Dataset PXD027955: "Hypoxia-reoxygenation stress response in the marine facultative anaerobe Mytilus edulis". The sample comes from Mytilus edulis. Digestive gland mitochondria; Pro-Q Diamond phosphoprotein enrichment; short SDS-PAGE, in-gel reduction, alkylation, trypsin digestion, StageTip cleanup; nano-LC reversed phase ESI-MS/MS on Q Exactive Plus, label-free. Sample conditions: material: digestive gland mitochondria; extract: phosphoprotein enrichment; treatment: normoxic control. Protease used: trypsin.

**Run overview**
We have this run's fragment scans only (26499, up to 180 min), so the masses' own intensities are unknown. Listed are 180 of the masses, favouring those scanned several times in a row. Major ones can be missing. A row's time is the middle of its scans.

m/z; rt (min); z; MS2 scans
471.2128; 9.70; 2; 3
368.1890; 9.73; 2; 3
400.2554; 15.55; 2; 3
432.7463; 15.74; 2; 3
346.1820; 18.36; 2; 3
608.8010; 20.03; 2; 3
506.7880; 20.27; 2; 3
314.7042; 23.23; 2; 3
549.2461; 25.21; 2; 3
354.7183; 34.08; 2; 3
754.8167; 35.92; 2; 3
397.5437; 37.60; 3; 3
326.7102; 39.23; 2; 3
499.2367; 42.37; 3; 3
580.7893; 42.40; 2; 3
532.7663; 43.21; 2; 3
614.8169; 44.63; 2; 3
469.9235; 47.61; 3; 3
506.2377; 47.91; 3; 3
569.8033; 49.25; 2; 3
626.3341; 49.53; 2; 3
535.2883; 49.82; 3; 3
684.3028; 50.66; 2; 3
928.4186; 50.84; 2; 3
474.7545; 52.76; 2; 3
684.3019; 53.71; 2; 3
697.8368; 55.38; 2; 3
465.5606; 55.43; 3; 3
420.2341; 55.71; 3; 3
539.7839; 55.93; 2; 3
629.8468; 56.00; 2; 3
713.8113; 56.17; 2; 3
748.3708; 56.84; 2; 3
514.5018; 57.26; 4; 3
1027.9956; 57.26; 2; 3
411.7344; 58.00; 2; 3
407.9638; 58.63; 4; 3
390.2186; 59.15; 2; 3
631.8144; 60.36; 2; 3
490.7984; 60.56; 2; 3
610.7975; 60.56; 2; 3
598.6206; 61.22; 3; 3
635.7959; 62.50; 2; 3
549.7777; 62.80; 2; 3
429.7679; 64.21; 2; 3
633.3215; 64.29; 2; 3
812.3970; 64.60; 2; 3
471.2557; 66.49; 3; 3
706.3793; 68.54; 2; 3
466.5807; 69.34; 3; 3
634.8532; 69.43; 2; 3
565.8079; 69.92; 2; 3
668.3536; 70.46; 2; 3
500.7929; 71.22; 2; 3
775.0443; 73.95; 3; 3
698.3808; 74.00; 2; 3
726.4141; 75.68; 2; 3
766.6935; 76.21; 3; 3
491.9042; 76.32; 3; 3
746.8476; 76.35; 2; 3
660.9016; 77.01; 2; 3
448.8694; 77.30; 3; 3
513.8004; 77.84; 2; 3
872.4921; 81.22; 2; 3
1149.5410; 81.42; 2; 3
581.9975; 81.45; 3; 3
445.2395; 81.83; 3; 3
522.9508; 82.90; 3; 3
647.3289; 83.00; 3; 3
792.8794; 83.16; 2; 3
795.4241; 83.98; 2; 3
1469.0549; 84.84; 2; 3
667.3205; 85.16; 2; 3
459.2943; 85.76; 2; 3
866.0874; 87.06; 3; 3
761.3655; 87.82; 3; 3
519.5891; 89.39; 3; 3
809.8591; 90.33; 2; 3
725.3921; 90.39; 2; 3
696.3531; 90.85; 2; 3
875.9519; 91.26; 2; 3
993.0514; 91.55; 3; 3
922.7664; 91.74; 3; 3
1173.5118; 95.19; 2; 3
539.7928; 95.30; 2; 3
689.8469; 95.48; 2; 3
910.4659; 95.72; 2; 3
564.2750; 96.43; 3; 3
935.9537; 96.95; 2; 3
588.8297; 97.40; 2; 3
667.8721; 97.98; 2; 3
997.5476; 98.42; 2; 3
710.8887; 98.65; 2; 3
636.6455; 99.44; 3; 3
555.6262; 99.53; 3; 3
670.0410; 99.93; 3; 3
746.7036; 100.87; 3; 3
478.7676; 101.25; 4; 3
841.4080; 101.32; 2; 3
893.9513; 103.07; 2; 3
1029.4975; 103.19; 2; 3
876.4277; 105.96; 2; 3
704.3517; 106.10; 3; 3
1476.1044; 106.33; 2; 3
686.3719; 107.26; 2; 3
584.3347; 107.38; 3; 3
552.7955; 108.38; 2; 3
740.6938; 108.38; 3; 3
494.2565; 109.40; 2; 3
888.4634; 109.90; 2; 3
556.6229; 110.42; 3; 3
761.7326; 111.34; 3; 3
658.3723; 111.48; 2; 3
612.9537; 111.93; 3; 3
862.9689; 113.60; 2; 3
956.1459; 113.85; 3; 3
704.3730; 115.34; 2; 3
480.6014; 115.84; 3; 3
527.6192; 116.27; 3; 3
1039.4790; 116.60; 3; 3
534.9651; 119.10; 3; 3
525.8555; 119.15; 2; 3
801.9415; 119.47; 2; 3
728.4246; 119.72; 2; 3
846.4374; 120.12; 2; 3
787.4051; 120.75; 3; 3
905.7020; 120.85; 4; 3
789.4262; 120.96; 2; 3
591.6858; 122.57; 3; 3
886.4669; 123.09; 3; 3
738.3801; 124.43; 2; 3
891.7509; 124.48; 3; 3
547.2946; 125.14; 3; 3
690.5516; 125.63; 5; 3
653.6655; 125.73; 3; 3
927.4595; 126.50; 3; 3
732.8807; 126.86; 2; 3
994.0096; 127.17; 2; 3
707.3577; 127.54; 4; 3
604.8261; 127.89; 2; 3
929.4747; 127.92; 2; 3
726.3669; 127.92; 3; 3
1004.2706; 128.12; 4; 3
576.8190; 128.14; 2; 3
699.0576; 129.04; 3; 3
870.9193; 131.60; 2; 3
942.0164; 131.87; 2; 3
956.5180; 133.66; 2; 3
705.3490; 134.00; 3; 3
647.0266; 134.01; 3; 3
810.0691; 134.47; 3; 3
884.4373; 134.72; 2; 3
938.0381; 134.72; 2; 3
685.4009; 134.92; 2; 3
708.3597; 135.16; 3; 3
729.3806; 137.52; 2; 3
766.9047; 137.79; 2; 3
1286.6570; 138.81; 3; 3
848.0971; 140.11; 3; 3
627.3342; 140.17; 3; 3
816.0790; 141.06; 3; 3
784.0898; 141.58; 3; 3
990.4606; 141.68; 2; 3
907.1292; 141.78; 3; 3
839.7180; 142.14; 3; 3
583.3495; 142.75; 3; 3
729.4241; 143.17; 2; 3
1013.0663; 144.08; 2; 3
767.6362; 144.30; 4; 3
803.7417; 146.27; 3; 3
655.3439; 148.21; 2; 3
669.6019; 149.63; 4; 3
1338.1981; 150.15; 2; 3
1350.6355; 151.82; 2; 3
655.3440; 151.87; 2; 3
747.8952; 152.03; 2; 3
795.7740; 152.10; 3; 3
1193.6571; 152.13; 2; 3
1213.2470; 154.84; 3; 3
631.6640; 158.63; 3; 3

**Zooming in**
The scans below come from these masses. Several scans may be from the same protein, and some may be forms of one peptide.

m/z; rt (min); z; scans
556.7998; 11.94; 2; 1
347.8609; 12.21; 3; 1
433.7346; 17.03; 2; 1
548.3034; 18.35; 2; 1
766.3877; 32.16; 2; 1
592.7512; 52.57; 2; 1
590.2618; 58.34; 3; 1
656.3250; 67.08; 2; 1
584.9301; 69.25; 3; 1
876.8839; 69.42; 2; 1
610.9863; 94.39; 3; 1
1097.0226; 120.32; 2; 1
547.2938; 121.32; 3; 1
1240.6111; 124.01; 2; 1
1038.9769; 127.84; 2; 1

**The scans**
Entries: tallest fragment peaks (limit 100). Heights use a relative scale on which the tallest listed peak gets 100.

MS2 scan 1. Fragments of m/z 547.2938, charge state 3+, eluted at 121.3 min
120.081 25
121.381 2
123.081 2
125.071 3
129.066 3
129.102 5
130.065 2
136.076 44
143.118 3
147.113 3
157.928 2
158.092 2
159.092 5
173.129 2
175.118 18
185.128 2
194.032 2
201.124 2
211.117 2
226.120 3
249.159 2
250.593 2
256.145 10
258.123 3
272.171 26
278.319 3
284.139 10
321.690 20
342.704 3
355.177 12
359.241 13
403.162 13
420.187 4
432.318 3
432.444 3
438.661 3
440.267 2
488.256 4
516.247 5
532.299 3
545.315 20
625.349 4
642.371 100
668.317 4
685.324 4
Best match: QQYLSTYLPWAIR via the M+1 peak (fairly high, 90%)
Source protein: Ubiquinone biosynthesis protein COQ4 homolog, mitochondrial (MEDL_19381, A0A8S3R9T7)
Peak identities: 642.371 (y5+), 136.076 (immonium Y), 321.690 (y5++), 545.315 (y4+), 175.118 (y1+), 359.241 (y3+), 403.162 (b3-NH3+), 355.177 (internal PWA), 256.145 (internal PW-CO), 284.139 (internal PW), 159.092 (immonium W), 516.247 (b4-NH3+), 420.187 (b3+), 625.349 (y5-NH3+), 258.123 (internal WA), 173.129 (internal LS-CO), 201.124 (internal LS), 185.128 (internal AI), 158.092 (y1-NH3+)

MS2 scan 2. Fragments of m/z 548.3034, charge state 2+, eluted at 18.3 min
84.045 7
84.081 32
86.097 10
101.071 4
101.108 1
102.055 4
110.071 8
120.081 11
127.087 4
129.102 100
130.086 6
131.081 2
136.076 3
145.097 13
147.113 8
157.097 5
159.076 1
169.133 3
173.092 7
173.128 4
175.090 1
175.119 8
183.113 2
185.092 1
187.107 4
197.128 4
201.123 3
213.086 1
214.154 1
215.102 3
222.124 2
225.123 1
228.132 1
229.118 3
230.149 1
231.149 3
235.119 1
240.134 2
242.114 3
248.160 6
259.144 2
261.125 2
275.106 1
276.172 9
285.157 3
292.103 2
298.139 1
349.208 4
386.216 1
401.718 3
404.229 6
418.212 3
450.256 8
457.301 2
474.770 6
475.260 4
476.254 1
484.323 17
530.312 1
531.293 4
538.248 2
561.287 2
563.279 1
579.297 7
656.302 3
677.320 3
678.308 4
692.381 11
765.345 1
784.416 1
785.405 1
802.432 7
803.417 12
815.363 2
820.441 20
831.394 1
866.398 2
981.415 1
Best match: FKQIETTTK (high, 99%)
Source protein: LIM zinc-binding domain-containing protein (MEDL_68102, A0A8S3VFX6)
Peak identities: 129.102 (y1-H2O+), 84.081 (immonium K-NH3), 820.441 (y7+), 803.417 (y7-NH3+), 120.081 (immonium F), 692.381 (y6+), 86.097 (immonium L/I), 276.172 (b2+), 450.256 (y4+), 147.113 (y1+), 84.045 (immonium E-H2O), 579.297 (y5+), 802.432 (y7-H2O+), 474.770 (y8++), 130.086 (y1-NH3+), 248.160 (y2+), 404.229 (b3+), 101.071 (immonium Q), 102.055 (immonium E), 349.208 (y3+), 401.718 (y7-H2O++), 561.287 (y5-H2O+), 259.144 (b2-NH3+), 101.108 (immonium K), 386.216 (b3-H2O+), 230.149 (y2-H2O+)

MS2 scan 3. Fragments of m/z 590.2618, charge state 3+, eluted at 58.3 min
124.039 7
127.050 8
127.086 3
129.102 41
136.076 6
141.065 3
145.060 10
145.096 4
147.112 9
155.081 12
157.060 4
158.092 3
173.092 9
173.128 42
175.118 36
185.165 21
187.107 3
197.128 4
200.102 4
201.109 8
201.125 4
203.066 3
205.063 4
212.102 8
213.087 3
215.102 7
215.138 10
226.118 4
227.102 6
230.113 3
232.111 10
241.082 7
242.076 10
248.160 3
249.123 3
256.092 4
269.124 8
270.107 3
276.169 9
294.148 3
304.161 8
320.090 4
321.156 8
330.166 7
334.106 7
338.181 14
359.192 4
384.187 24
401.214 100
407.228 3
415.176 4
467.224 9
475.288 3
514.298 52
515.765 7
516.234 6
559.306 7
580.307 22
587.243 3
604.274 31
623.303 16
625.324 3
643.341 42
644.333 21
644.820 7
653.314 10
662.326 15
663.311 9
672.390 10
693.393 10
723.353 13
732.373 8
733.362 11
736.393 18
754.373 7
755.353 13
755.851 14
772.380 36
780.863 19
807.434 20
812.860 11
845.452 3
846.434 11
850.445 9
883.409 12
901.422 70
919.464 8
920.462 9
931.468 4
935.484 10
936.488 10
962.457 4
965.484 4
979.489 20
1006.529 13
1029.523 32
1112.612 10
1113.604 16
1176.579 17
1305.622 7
Best match: GSDGM(ox)EFKEEELPER (high, 99%)
Source protein: LIM zinc-binding domain-containing protein (MEDL_68102, A0A8S3VFX6)
Peak identities: 401.214 (y3+), 901.422 (y7+), 514.298 (y4+), 643.341 (y5+), 772.380 (y6+), 175.118 (y1+), 1029.523 (y8+), 384.187 (y3-NH3+), 780.863 (y13-CH4SO++), 1176.579 (y9+), 755.851 (y12++ isotope), 755.353 (y12++), 883.409 (y7-H2O+), 812.860 (y13++), 145.060 (b2+), 653.314 (y10++), 242.076 (b3-H2O+), 276.169 (internal FK), 127.050 (b2-H2O+), 201.109 (y3++), 304.161 (y2+), 754.373 (y6-H2O+), 1305.622 (y10+), 334.106 (internal GM(ox)E), 227.102 (internal PE), 320.090 (internal DGM(ox)), 205.063 (internal GM(ox)), 203.066 (internal SD), 158.092 (y1-NH3+), 625.324 (y5-H2O+)
Probably mixed in: ATAQNIIEYR, charge 2, m/z 589.81; its peaks: 173.092 (b2+), 338.181 (y2+), 467.224 (y3+), 580.307 (y4+), 693.393 (y5+), 807.434 (y6+), 1006.529 (y8+)

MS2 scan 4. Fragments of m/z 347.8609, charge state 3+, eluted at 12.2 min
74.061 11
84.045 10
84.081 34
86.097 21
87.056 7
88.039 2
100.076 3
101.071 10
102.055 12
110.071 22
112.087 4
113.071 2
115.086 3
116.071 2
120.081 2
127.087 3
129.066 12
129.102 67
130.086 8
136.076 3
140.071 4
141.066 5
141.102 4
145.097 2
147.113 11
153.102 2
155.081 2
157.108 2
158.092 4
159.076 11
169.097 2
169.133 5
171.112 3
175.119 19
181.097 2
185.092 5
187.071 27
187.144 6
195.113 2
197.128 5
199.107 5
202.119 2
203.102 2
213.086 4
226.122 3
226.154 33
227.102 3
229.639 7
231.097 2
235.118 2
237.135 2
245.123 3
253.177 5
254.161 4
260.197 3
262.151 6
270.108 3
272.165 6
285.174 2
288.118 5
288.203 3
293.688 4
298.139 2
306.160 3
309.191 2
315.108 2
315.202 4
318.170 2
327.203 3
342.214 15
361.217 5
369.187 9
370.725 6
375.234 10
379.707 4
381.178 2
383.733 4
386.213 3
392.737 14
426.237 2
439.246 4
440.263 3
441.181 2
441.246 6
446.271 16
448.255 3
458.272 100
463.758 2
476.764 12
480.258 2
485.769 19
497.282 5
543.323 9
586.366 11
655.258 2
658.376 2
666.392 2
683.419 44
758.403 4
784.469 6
Best match: AGETPKPVSR (high, 99%)
Source protein: LIM zinc-binding domain-containing protein (MEDL_68102, A0A8S3VFX6)
Peak identities: 458.272 (y4+), 683.419 (y6+), 84.081 (immonium K-NH3), 485.769 (y9++), 175.119 (y1+), 342.214 (y6++), 392.737 (y7++), 129.066 (b2+), 102.055 (immonium E), 476.764 (y9-H2O++), 586.366 (y5+), 74.061 (immonium T), 84.045 (immonium E-H2O), 101.071 (a2+), 229.639 (y4++), 441.246 (y4-NH3+), 262.151 (y2+), 784.469 (y7+), 361.217 (y3+), 288.118 (internal GET), 383.733 (y7-H2O++), 293.688 (y5++), 112.087 (immonium R-NH3), 158.092 (y1-NH3+), 245.123 (y2-NH3+), 270.108 (internal GET-H2O), 448.255 (y8-H2O++), 440.263 (y4-H2O+), 327.203 (internal TPK), 666.392 (y6-NH3+), 309.191 (internal TPK-H2O), 157.108 (y1-H2O+), 285.174 (y5-NH3++)
Probably mixed in: RPDKPASLR, charge 3, m/z 347.20; its peaks: 254.161 (b2+), 288.203 (y2+), 369.187 (b3+), 375.234 (y3+), 446.271 (y4+), 497.282 (b4+), 543.323 (y5+)

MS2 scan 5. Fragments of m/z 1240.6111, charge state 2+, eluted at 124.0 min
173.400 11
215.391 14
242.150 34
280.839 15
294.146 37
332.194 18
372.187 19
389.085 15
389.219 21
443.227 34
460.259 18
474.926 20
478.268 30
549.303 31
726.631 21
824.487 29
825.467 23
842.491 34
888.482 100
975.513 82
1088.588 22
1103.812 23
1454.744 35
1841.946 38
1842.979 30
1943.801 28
Best match: QLFALM(ox)GNADEGELSPELAAIM(ox)K (fairly high, 90%)
Source protein: Guanine nucleotide-binding protein G(i) subunit alpha (MEDL_25129, A0A8S3RSG3)
Peak identities: 888.482 (y8+), 975.513 (y9+), 294.146 (y2+), 242.150 (b2+), 443.227 (b4-NH3+), 549.303 (y5+), 478.268 (y4+), 824.487 (y8-CH4SO+), 1088.588 (y10+), 389.219 (b3+), 372.187 (b3-NH3+), 460.259 (b4+), 332.194 (internal LFA)

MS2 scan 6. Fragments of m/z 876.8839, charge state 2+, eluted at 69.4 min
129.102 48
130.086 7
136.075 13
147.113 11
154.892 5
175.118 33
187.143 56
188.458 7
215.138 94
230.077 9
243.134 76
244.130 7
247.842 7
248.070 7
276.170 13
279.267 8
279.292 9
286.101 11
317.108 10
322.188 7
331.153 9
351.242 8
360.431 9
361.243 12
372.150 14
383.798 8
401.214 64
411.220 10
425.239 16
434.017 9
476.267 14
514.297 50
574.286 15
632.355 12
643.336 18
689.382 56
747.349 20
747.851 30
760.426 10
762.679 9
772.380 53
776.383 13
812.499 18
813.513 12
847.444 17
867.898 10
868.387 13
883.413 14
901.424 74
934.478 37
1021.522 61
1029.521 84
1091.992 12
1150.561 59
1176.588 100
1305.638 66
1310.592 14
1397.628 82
Against scan 3, this peptide measures about 16.01 Da lighter. The peaks in common include that scan's y3+, y4+, y5+, y6+, y7+, y8+, y9+ and y10+. Shifted by that mass, divided by the ion's charge: that scan's y12++ to 747.349.
Best match: GSDGMEFKEEELPER (fairly high, 90%)
Source protein: LIM zinc-binding domain-containing protein (MEDL_68102, A0A8S3VFX6)
Peak identities: 1176.588 (y9+), 1029.521 (y8+), 901.424 (y7+), 1305.638 (y10+), 401.214 (y3+), 772.380 (y6+), 514.297 (y4+), 175.118 (y1+), 747.851 (y12++ isotope), 747.349 (y12++), 643.336 (y5+), 883.413 (y7-H2O+), 317.108 (b4+)

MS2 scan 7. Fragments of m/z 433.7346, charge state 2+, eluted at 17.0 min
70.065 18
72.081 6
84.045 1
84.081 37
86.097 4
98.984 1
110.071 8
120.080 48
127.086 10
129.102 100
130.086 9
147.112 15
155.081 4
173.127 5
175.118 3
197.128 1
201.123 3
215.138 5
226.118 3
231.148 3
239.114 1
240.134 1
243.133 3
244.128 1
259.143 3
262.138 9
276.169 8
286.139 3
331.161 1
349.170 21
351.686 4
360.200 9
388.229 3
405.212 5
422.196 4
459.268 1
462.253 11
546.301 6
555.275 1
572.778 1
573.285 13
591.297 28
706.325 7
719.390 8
Best match: FKEISDK (high, 99%)
Source protein: LIM zinc-binding domain-containing protein (MEDL_68102, A0A8S3VFX6)
Peak identities: 129.102 (y1-H2O+), 120.080 (immonium F), 84.081 (immonium K-NH3), 591.297 (y5+), 349.170 (y3+), 147.112 (y1+), 573.285 (y5-H2O+), 462.253 (y4+), 262.138 (y2+), 130.086 (y1-NH3+), 360.200 (y6++), 719.390 (y6+), 276.169 (b2+), 173.127 (internal IS-CO), 405.212 (b3+), 215.138 (internal EI-CO), 351.686 (y6-NH3++), 86.097 (immonium L/I), 259.143 (b2-NH3+), 201.123 (internal IS), 243.133 (internal EI), 84.045 (immonium E-H2O), 331.161 (y3-H2O+), 244.128 (y2-H2O+)
Probably mixed in: GPTVTHC(cam)SAGVGR, charge 3, m/z 433.55; its peaks: 155.081 (b2+), 175.118 (y1+), 388.229 (y4+), 459.268 (y5+), 546.301 (y6+), 706.325 (y7+)

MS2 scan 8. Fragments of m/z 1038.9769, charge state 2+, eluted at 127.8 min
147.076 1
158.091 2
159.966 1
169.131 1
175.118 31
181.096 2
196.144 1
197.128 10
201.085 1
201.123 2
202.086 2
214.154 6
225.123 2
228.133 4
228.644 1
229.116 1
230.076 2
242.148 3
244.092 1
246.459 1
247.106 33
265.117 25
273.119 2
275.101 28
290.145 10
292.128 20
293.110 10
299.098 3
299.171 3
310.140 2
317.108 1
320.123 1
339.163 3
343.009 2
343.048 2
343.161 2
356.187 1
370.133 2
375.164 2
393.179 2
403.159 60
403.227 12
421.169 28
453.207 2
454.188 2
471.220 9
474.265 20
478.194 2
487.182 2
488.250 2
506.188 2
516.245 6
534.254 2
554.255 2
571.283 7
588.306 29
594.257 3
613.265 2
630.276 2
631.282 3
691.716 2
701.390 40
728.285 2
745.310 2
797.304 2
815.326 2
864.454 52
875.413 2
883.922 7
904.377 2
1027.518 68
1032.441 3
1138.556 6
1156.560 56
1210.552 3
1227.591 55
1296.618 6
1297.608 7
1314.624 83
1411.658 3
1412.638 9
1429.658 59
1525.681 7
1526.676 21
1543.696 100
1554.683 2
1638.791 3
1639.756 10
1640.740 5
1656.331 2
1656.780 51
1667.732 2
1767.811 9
Best match: EYQLNDSAEYYLNALDR (high, 99%)
Source protein: Guanine nucleotide-binding protein G(i) subunit alpha (MEDL_25129, A0A8S3RSG3)
Peak identities: 1543.696 (y13+), 1314.624 (y11+), 1027.518 (y8+), 403.159 (b3-H2O+), 1429.658 (y12+), 1156.560 (y9+), 1227.591 (y10+), 864.454 (y7+), 1656.780 (y14+), 701.390 (y6+), 175.118 (y1+), 588.306 (y5+), 421.169 (b3+), 275.101 (b2-H2O+), 265.117 (a2+), 1526.676 (y13-NH3+), 474.265 (y4+), 292.128 (internal YQ), 403.227 (y3+), 290.145 (y2+), 293.110 (b2+), 1639.756 (y14-NH3+), 1412.638 (y12-NH3+), 1767.811 (y15-NH3+), 471.220 (internal QLND), 1525.681 (y13-H2O+), 571.283 (y5-NH3+), 1297.608 (y11-NH3+), 883.922 (y15-H2O++), 516.245 (b4-H2O+), 214.154 (internal QL-CO), 1138.556 (y9-H2O+), 1296.618 (y11-H2O+), 228.133 (internal LN), 299.098 (internal NDS-H2O), 299.171 (internal LNA), 242.148 (internal QL), 534.254 (b4+), 230.076 (internal ND), 273.119 (y2-NH3+), 393.179 (a3+), 554.255 (internal YYLN), 745.310 (b6-H2O+), 343.161 (internal LND), 201.123 (internal LD-CO), 158.091 (y1-NH3+), 229.116 (internal LD), 317.108 (internal NDS), 201.085 (internal AE)

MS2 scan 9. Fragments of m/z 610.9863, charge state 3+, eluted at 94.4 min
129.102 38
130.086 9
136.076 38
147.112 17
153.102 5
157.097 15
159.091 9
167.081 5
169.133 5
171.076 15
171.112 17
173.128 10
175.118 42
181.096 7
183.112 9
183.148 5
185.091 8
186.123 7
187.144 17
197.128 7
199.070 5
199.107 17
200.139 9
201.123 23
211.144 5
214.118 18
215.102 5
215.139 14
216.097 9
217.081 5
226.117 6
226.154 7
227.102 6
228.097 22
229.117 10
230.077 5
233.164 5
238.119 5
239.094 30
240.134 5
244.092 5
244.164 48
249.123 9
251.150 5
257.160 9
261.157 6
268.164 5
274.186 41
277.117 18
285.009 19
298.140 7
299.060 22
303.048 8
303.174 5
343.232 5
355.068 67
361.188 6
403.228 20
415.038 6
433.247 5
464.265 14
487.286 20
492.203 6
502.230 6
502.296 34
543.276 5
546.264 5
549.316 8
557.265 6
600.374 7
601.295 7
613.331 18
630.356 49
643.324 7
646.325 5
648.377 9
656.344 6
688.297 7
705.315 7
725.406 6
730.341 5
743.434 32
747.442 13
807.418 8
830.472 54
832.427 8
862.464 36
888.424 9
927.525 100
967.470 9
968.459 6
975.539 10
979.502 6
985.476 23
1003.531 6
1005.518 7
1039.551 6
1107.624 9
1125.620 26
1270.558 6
Best match: GGVFENTPTPSLQVEVR via the M+1 peak (high, 99%)
Source protein: LIM zinc-binding domain-containing protein (MEDL_68102, A0A8S3VFX6)
Peak identities: 927.525 (y8+), 830.472 (y7+), 630.356 (y5+), 175.118 (y1+), 274.186 (y2+), 502.296 (y4+), 743.434 (y6+), 1125.620 (y10+), 403.228 (y3+), 214.118 (b3+), 613.331 (y5-NH3+), 464.265 (y8++), 257.160 (y2-NH3+), 1107.624 (y10-H2O+), 186.123 (a3+), 705.315 (b7+), 688.297 (b7-NH3+), 361.188 (b4+)

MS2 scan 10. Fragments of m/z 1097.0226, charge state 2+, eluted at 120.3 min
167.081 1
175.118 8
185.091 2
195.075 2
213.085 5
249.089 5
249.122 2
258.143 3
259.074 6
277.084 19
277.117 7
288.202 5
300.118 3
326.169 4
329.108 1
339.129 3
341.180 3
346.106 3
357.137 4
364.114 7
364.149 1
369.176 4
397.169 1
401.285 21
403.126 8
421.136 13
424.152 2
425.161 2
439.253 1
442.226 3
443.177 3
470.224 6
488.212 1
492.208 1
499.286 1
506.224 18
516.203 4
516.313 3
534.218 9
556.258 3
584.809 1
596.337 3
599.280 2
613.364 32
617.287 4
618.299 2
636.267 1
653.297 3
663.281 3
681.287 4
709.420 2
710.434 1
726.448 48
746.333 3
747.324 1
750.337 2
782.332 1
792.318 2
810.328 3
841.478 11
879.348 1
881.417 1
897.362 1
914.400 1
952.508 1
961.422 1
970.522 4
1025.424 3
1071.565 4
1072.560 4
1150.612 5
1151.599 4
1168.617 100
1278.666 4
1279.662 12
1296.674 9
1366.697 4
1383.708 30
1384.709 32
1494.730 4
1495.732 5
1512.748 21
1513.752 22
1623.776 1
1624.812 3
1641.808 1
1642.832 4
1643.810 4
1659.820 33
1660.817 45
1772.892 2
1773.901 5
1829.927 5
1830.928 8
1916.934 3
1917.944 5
Best match: M(ox)ESGIFESQPTEDLPDIIR (high, 99%)
Source protein: LIM zinc-binding domain-containing protein (MEDL_68102, A0A8S3VFX6)
Peak identities: 1168.617 (y10+), 726.448 (y6+), 1660.817 (y14+ isotope), 1659.820 (y14+), 613.364 (y5+), 1384.709 (y12+ isotope), 1383.708 (y12+), 1513.752 (y13+ isotope), 1512.748 (y13+), 401.285 (y3+), 277.084 (b2+), 506.224 (a5+), 421.136 (b4+), 1279.662 (y11-NH3+), 841.478 (y7+), 534.218 (b5+), 1296.674 (y11+), 175.118 (y1+), 403.126 (b4-H2O+), 1830.928 (y16+ isotope), 364.114 (b3+), 277.117 (internal FE), 470.224 (b5-CH4SO+), 259.074 (b2-H2O+), 1495.732 (y13-NH3+), 1829.927 (y16+), 1917.944 (y17+ isotope), 249.089 (a2+), 213.085 (b2-CH4SO+), 288.202 (y2+), 1150.612 (y10-H2O+), 1494.730 (y13-H2O+), 970.522 (y8+), 617.287 (b6-CH4SO+), 1151.599 (y10-NH3+), 1072.560 (y9+ isotope), 326.169 (internal DLP), 357.137 (b4-CH4SO+), 681.287 (b6+), 1278.666 (y11-H2O+), 1071.565 (y9+), 516.203 (b5-H2O+), 596.337 (y5-NH3+), 653.297 (a6+), 443.177 (internal PTED), 300.118 (b3-CH4SO+), 516.313 (y4+), 810.328 (b7+), 258.143 (internal SGI), 346.106 (b3-H2O+), 1916.934 (y17+), 663.281 (b6-H2O+), 1025.424 (b9+), 746.333 (b7-CH4SO+), 556.258 (internal PTEDL), 1772.892 (y15+), 249.122 (internal FE-CO), 709.420 (y6-NH3+), 792.318 (b7-H2O+), 499.286 (y4-NH3+), 879.348 (b8-H2O+), 439.253 (internal LPDI), 782.332 (a7+), 492.208 (internal FESQ), 897.362 (b8+), 584.809 (y10++), 1641.808 (y14-H2O+), 961.422 (b9-CH4SO+), 364.149 (internal FES), 952.508 (y8-H2O+)

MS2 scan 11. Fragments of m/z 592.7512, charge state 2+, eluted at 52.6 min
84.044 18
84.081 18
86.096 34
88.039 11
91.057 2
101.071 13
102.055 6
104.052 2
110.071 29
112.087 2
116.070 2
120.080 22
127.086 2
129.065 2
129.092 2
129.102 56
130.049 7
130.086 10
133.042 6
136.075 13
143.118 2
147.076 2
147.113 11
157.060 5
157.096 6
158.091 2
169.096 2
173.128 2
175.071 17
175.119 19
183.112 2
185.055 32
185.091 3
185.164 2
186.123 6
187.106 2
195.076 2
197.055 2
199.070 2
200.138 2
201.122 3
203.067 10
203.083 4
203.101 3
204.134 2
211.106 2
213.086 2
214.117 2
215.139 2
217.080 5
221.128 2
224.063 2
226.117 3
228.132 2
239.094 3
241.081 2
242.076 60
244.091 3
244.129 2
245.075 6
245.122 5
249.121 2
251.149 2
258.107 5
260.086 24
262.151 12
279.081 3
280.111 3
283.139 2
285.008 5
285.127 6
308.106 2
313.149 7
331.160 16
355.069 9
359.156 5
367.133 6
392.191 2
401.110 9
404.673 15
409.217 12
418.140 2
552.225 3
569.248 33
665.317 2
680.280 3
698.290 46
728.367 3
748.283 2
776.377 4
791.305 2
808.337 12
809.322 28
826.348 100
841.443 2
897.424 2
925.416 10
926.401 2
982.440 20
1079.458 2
Best match: DSGVQEC(cam)FSR (high, 99%)
Source protein: Guanine nucleotide-binding protein G(i) subunit alpha (MEDL_25129, A0A8S3RSG3)
Peak identities: 826.348 (y6+), 242.076 (b3-H2O+), 129.102 (internal GV-CO), 698.290 (y5+), 569.248 (y4+), 185.055 (b2-H2O+), 809.322 (y6-NH3+), 260.086 (b3+), 120.080 (immonium F), 982.440 (y8+), 175.119 (y1+), 84.044 (immonium E-H2O), 175.071 (a2+), 331.160 (a4+), 404.673 (y6-H2O++), 101.071 (immonium Q), 262.151 (y2+), 409.217 (y3+), 808.337 (y6-H2O+), 88.039 (a1+), 203.067 (b2+), 925.416 (y7+), 102.055 (immonium E), 133.042 (immonium C(cam)), 157.096 (internal GV), 359.156 (b4+), 245.122 (y2-NH3+), 258.107 (internal QE), 680.280 (y5-H2O+), 280.111 (internal C(cam)F-CO), 552.225 (y4-NH3+), 226.117 (internal SGV-H2O), 228.132 (internal VQ), 392.191 (y3-NH3+), 244.129 (internal SGV), 200.138 (internal VQ-CO), 158.091 (y1-NH3+), 308.106 (internal C(cam)F), 112.087 (immonium R-NH3), 418.140 (internal QEC(cam))

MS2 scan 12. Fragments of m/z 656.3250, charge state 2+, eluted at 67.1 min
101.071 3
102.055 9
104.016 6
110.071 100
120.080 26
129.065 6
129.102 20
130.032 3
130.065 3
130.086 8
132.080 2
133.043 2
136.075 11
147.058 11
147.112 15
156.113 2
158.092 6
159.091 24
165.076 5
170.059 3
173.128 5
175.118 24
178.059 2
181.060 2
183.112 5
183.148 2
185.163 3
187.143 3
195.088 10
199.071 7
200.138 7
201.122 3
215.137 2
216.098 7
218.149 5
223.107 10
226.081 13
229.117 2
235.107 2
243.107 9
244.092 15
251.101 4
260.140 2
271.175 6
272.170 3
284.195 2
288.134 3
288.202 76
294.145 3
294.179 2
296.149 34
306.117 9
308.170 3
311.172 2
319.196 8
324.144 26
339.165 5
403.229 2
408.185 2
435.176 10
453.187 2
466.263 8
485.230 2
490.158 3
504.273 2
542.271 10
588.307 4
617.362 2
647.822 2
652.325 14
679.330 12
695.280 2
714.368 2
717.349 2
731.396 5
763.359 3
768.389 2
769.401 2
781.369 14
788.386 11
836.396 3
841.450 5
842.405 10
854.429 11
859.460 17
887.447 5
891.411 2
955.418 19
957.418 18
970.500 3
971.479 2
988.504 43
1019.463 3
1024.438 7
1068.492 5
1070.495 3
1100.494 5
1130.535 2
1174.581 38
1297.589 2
Best match: HWEQNLTDLR (high, 99%)
Source protein: Ubiquinone biosynthesis protein COQ4 homolog, mitochondrial (MEDL_19381, A0A8S3R9T7)
Peak identities: 110.071 (immonium H), 288.202 (y2+), 988.504 (y8+), 1174.581 (y9+), 296.149 (a2+), 324.144 (b2+), 175.118 (y1+), 159.091 (immonium W), 859.460 (y7+), 435.176 (b3-H2O+), 243.107 (internal QN), 102.055 (immonium E), 1024.438 (b8+), 271.175 (y2-NH3+), 158.092 (y1-NH3+), 731.396 (y6+), 841.450 (y7-H2O+), 187.143 (internal LT-CO), 101.071 (immonium Q), 970.500 (y8-H2O+), 201.122 (internal DL-CO), 504.273 (y4+), 215.137 (internal LT), 971.479 (y8-NH3+), 714.368 (y6-NH3+), 695.280 (b5+), 485.230 (internal EQNL), 453.187 (b3+), 229.117 (internal DL), 891.411 (b7-H2O+), 403.229 (y3+), 617.362 (y5+)

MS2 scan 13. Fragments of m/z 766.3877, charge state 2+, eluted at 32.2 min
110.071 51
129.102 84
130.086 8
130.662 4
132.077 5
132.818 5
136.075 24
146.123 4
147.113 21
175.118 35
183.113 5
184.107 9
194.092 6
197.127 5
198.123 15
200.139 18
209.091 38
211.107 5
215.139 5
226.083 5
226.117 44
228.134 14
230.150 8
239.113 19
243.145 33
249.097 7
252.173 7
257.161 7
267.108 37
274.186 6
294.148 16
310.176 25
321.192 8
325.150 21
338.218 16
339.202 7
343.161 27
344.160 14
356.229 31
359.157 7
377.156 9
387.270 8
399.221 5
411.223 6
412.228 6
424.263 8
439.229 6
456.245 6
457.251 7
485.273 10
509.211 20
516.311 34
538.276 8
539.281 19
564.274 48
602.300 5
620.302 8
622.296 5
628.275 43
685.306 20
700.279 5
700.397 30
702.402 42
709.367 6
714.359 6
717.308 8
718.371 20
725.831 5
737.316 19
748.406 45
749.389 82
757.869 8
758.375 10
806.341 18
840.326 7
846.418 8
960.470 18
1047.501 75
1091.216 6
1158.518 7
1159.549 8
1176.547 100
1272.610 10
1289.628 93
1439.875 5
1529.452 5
Best match: NKLESNQSDEIVR (high, 99%)
Source protein: LIM zinc-binding domain-containing protein (MEDL_68102, A0A8S3VFX6)
Peak identities: 1176.547 (y10+), 1289.628 (y11+), 1047.501 (y9+), 226.117 (b2-NH3+), 175.118 (y1+), 516.311 (y4+), 243.145 (b2+), 356.229 (b3+), 718.371 (y6+), 960.470 (y8+), 338.218 (b3-H2O+), 758.375 (p-NH3++ isotope), 1272.610 (y11-NH3+), 485.273 (b4+), 757.869 (p-NH3++), 387.270 (y3+), 257.161 (y2-NH3+), 339.202 (b3-NH3+), 709.367 (y12++), 274.186 (y2+)

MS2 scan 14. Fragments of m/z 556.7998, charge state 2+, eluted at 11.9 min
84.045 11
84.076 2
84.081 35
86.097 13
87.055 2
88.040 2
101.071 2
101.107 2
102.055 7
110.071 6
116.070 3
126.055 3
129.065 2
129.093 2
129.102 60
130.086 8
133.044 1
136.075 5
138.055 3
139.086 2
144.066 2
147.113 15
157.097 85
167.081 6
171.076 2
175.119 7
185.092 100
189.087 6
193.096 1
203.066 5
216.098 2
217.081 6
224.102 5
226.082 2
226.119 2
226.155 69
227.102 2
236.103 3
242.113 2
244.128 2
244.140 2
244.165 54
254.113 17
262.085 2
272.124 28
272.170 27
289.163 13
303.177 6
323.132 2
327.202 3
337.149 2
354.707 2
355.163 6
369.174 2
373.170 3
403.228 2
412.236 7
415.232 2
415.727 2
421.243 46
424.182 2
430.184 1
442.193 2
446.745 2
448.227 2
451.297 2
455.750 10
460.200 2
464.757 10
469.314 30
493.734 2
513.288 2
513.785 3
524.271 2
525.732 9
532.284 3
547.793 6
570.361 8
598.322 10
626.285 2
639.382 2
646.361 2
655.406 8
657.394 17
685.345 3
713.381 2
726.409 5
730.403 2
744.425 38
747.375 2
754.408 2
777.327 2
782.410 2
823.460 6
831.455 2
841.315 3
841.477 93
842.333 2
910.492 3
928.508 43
Best match: SPSPSSTPKPK (high, 99%)
Source protein: LIM zinc-binding domain-containing protein (MEDL_68102, A0A8S3VFX6)
Peak identities: 185.092 (b2+), 841.477 (y8+), 157.097 (a2+), 226.155 (y2-H2O+), 129.102 (y1-H2O+), 244.165 (y2+), 421.243 (y8++), 928.508 (y9+), 744.425 (y7+), 84.081 (immonium K-NH3), 469.314 (y4+), 272.124 (b3+), 254.113 (b3-H2O+), 657.394 (y6+), 147.113 (y1+), 598.322 (internal PSSTPK), 455.750 (y9-H2O++), 464.757 (y9++), 570.361 (y5+), 130.086 (y1-NH3+), 412.236 (y8-H2O++), 189.087 (internal ST), 167.081 (b2-H2O+), 547.793 (p-H2O++), 823.460 (y8-H2O+), 726.409 (y7-H2O+), 910.492 (y9-H2O+), 513.785 (y10++ isotope), 327.202 (internal TPK), 373.170 (internal PSST), 244.128 (a3+), 639.382 (y6-H2O+), 513.288 (y10++), 171.076 (internal ST-H2O), 101.107 (immonium K), 369.174 (b4+)

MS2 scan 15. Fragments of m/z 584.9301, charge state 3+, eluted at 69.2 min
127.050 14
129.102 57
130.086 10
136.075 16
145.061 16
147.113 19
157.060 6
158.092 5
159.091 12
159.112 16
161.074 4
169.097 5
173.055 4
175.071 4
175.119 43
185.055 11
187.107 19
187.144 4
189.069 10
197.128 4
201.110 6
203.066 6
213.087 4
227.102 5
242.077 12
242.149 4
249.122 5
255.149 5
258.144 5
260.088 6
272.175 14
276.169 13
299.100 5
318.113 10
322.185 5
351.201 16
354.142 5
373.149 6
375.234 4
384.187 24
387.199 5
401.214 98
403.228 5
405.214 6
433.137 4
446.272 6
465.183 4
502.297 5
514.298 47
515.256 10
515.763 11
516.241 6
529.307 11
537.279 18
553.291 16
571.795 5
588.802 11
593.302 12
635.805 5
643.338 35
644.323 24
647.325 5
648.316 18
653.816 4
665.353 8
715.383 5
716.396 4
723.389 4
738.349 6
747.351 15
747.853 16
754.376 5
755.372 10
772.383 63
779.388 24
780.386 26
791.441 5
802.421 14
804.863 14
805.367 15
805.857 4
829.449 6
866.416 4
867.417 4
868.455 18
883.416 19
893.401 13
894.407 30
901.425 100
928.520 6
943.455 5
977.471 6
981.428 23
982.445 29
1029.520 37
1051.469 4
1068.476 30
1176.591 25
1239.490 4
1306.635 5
The same neutral mass as scan 6, at another charge and at about the same time. The peaks in common include scan 6's y3+, y4+, y5+, y6+, y7+, y8+, y9+ and y12++.
Best match: GSDGMEFKEEELPER (high, 99%)
Source protein: LIM zinc-binding domain-containing protein (MEDL_68102, A0A8S3VFX6)
Peak identities: 901.425 (y7+), 401.214 (y3+), 772.383 (y6+), 514.298 (y4+), 175.119 (y1+), 1029.520 (y8+), 643.338 (y5+), 1176.591 (y9+), 384.187 (y3-NH3+), 883.416 (y7-H2O+), 747.853 (y12++ isotope), 145.061 (b2+), 747.351 (y12++), 805.367 (y13++ isotope), 127.050 (b2-H2O+), 804.863 (y13++), 276.169 (internal FK), 242.077 (b3-H2O+), 185.055 (internal SD-H2O), 588.802 (y9++), 189.069 (internal GM), 318.113 (internal GME), 738.349 (y12-H2O++), 201.110 (y3++), 405.214 (internal EFK), 203.066 (internal SD), 260.088 (b3+), 158.092 (y1-NH3+), 299.100 (b4-H2O+), 754.376 (y6-H2O+), 258.144 (internal KE), 227.102 (internal PE), 1239.490 (b11+), 175.071 (internal SD-CO), 173.055 (internal DG), 161.074 (internal GM-CO), 465.183 (internal GMEF), 433.137 (internal DGME)

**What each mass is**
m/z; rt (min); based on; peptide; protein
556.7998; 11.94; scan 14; SPSPSSTPKPK; LIM zinc-binding domain-containing protein (A0A8S3VFX6)
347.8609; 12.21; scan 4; AGETPKPVSR; LIM zinc-binding domain-containing protein (A0A8S3VFX6)
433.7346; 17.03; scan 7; FKEISDK; LIM zinc-binding domain-containing protein (A0A8S3VFX6)
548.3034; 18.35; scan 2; FKQIETTTK; LIM zinc-binding domain-containing protein (A0A8S3VFX6)
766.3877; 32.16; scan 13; NKLESNQSDEIVR; LIM zinc-binding domain-containing protein (A0A8S3VFX6)
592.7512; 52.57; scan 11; DSGVQEC(cam)FSR; Guanine nucleotide-binding protein G(i) subunit alpha (A0A8S3RSG3)
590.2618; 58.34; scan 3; GSDGM(ox)EFKEEELPER; LIM zinc-binding domain-containing protein (A0A8S3VFX6)
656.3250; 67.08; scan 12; HWEQNLTDLR; Ubiquinone biosynthesis protein COQ4 homolog, mitochondrial (A0A8S3R9T7)
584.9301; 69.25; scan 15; GSDGMEFKEEELPER; LIM zinc-binding domain-containing protein (A0A8S3VFX6)
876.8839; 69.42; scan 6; GSDGMEFKEEELPER; LIM zinc-binding domain-containing protein (A0A8S3VFX6)
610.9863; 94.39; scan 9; GGVFENTPTPSLQVEVR via the M+1 peak; LIM zinc-binding domain-containing protein (A0A8S3VFX6)
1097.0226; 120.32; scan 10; M(ox)ESGIFESQPTEDLPDIIR; LIM zinc-binding domain-containing protein (A0A8S3VFX6)
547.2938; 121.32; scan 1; QQYLSTYLPWAIR via the M+1 peak; Ubiquinone biosynthesis protein COQ4 homolog, mitochondrial (A0A8S3R9T7)
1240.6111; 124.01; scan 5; QLFALM(ox)GNADEGELSPELAAIM(ox)K; Guanine nucleotide-binding protein G(i) subunit alpha (A0A8S3RSG3)
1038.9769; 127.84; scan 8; EYQLNDSAEYYLNALDR; Guanine nucleotide-binding protein G(i) subunit alpha (A0A8S3RSG3)

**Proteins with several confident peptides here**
- Scans 1 and 12: 2 peptides of Ubiquinone biosynthesis protein COQ4 homolog, mitochondrial (MEDL_19381, A0A8S3R9T7). These scans cover residues 229-241 and 257-266 of its 279 residues.
- Scans 2, 3, 4, 6, 7, 9, 10, 13, 14 and 15: 8 peptides of LIM zinc-binding domain-containing protein (MEDL_68102, A0A8S3VFX6). These scans cover residues 47-59, 112-120, 235-253, 275-281, 366-376, 409-423, 458-474 and 619-628 of its 750 residues.
- Scans 5, 8 and 11: 3 peptides of Guanine nucleotide-binding protein G(i) subunit alpha (MEDL_25129, A0A8S3RSG3). These scans cover residues 106-128, 133-142 and 145-161 of its 350 residues.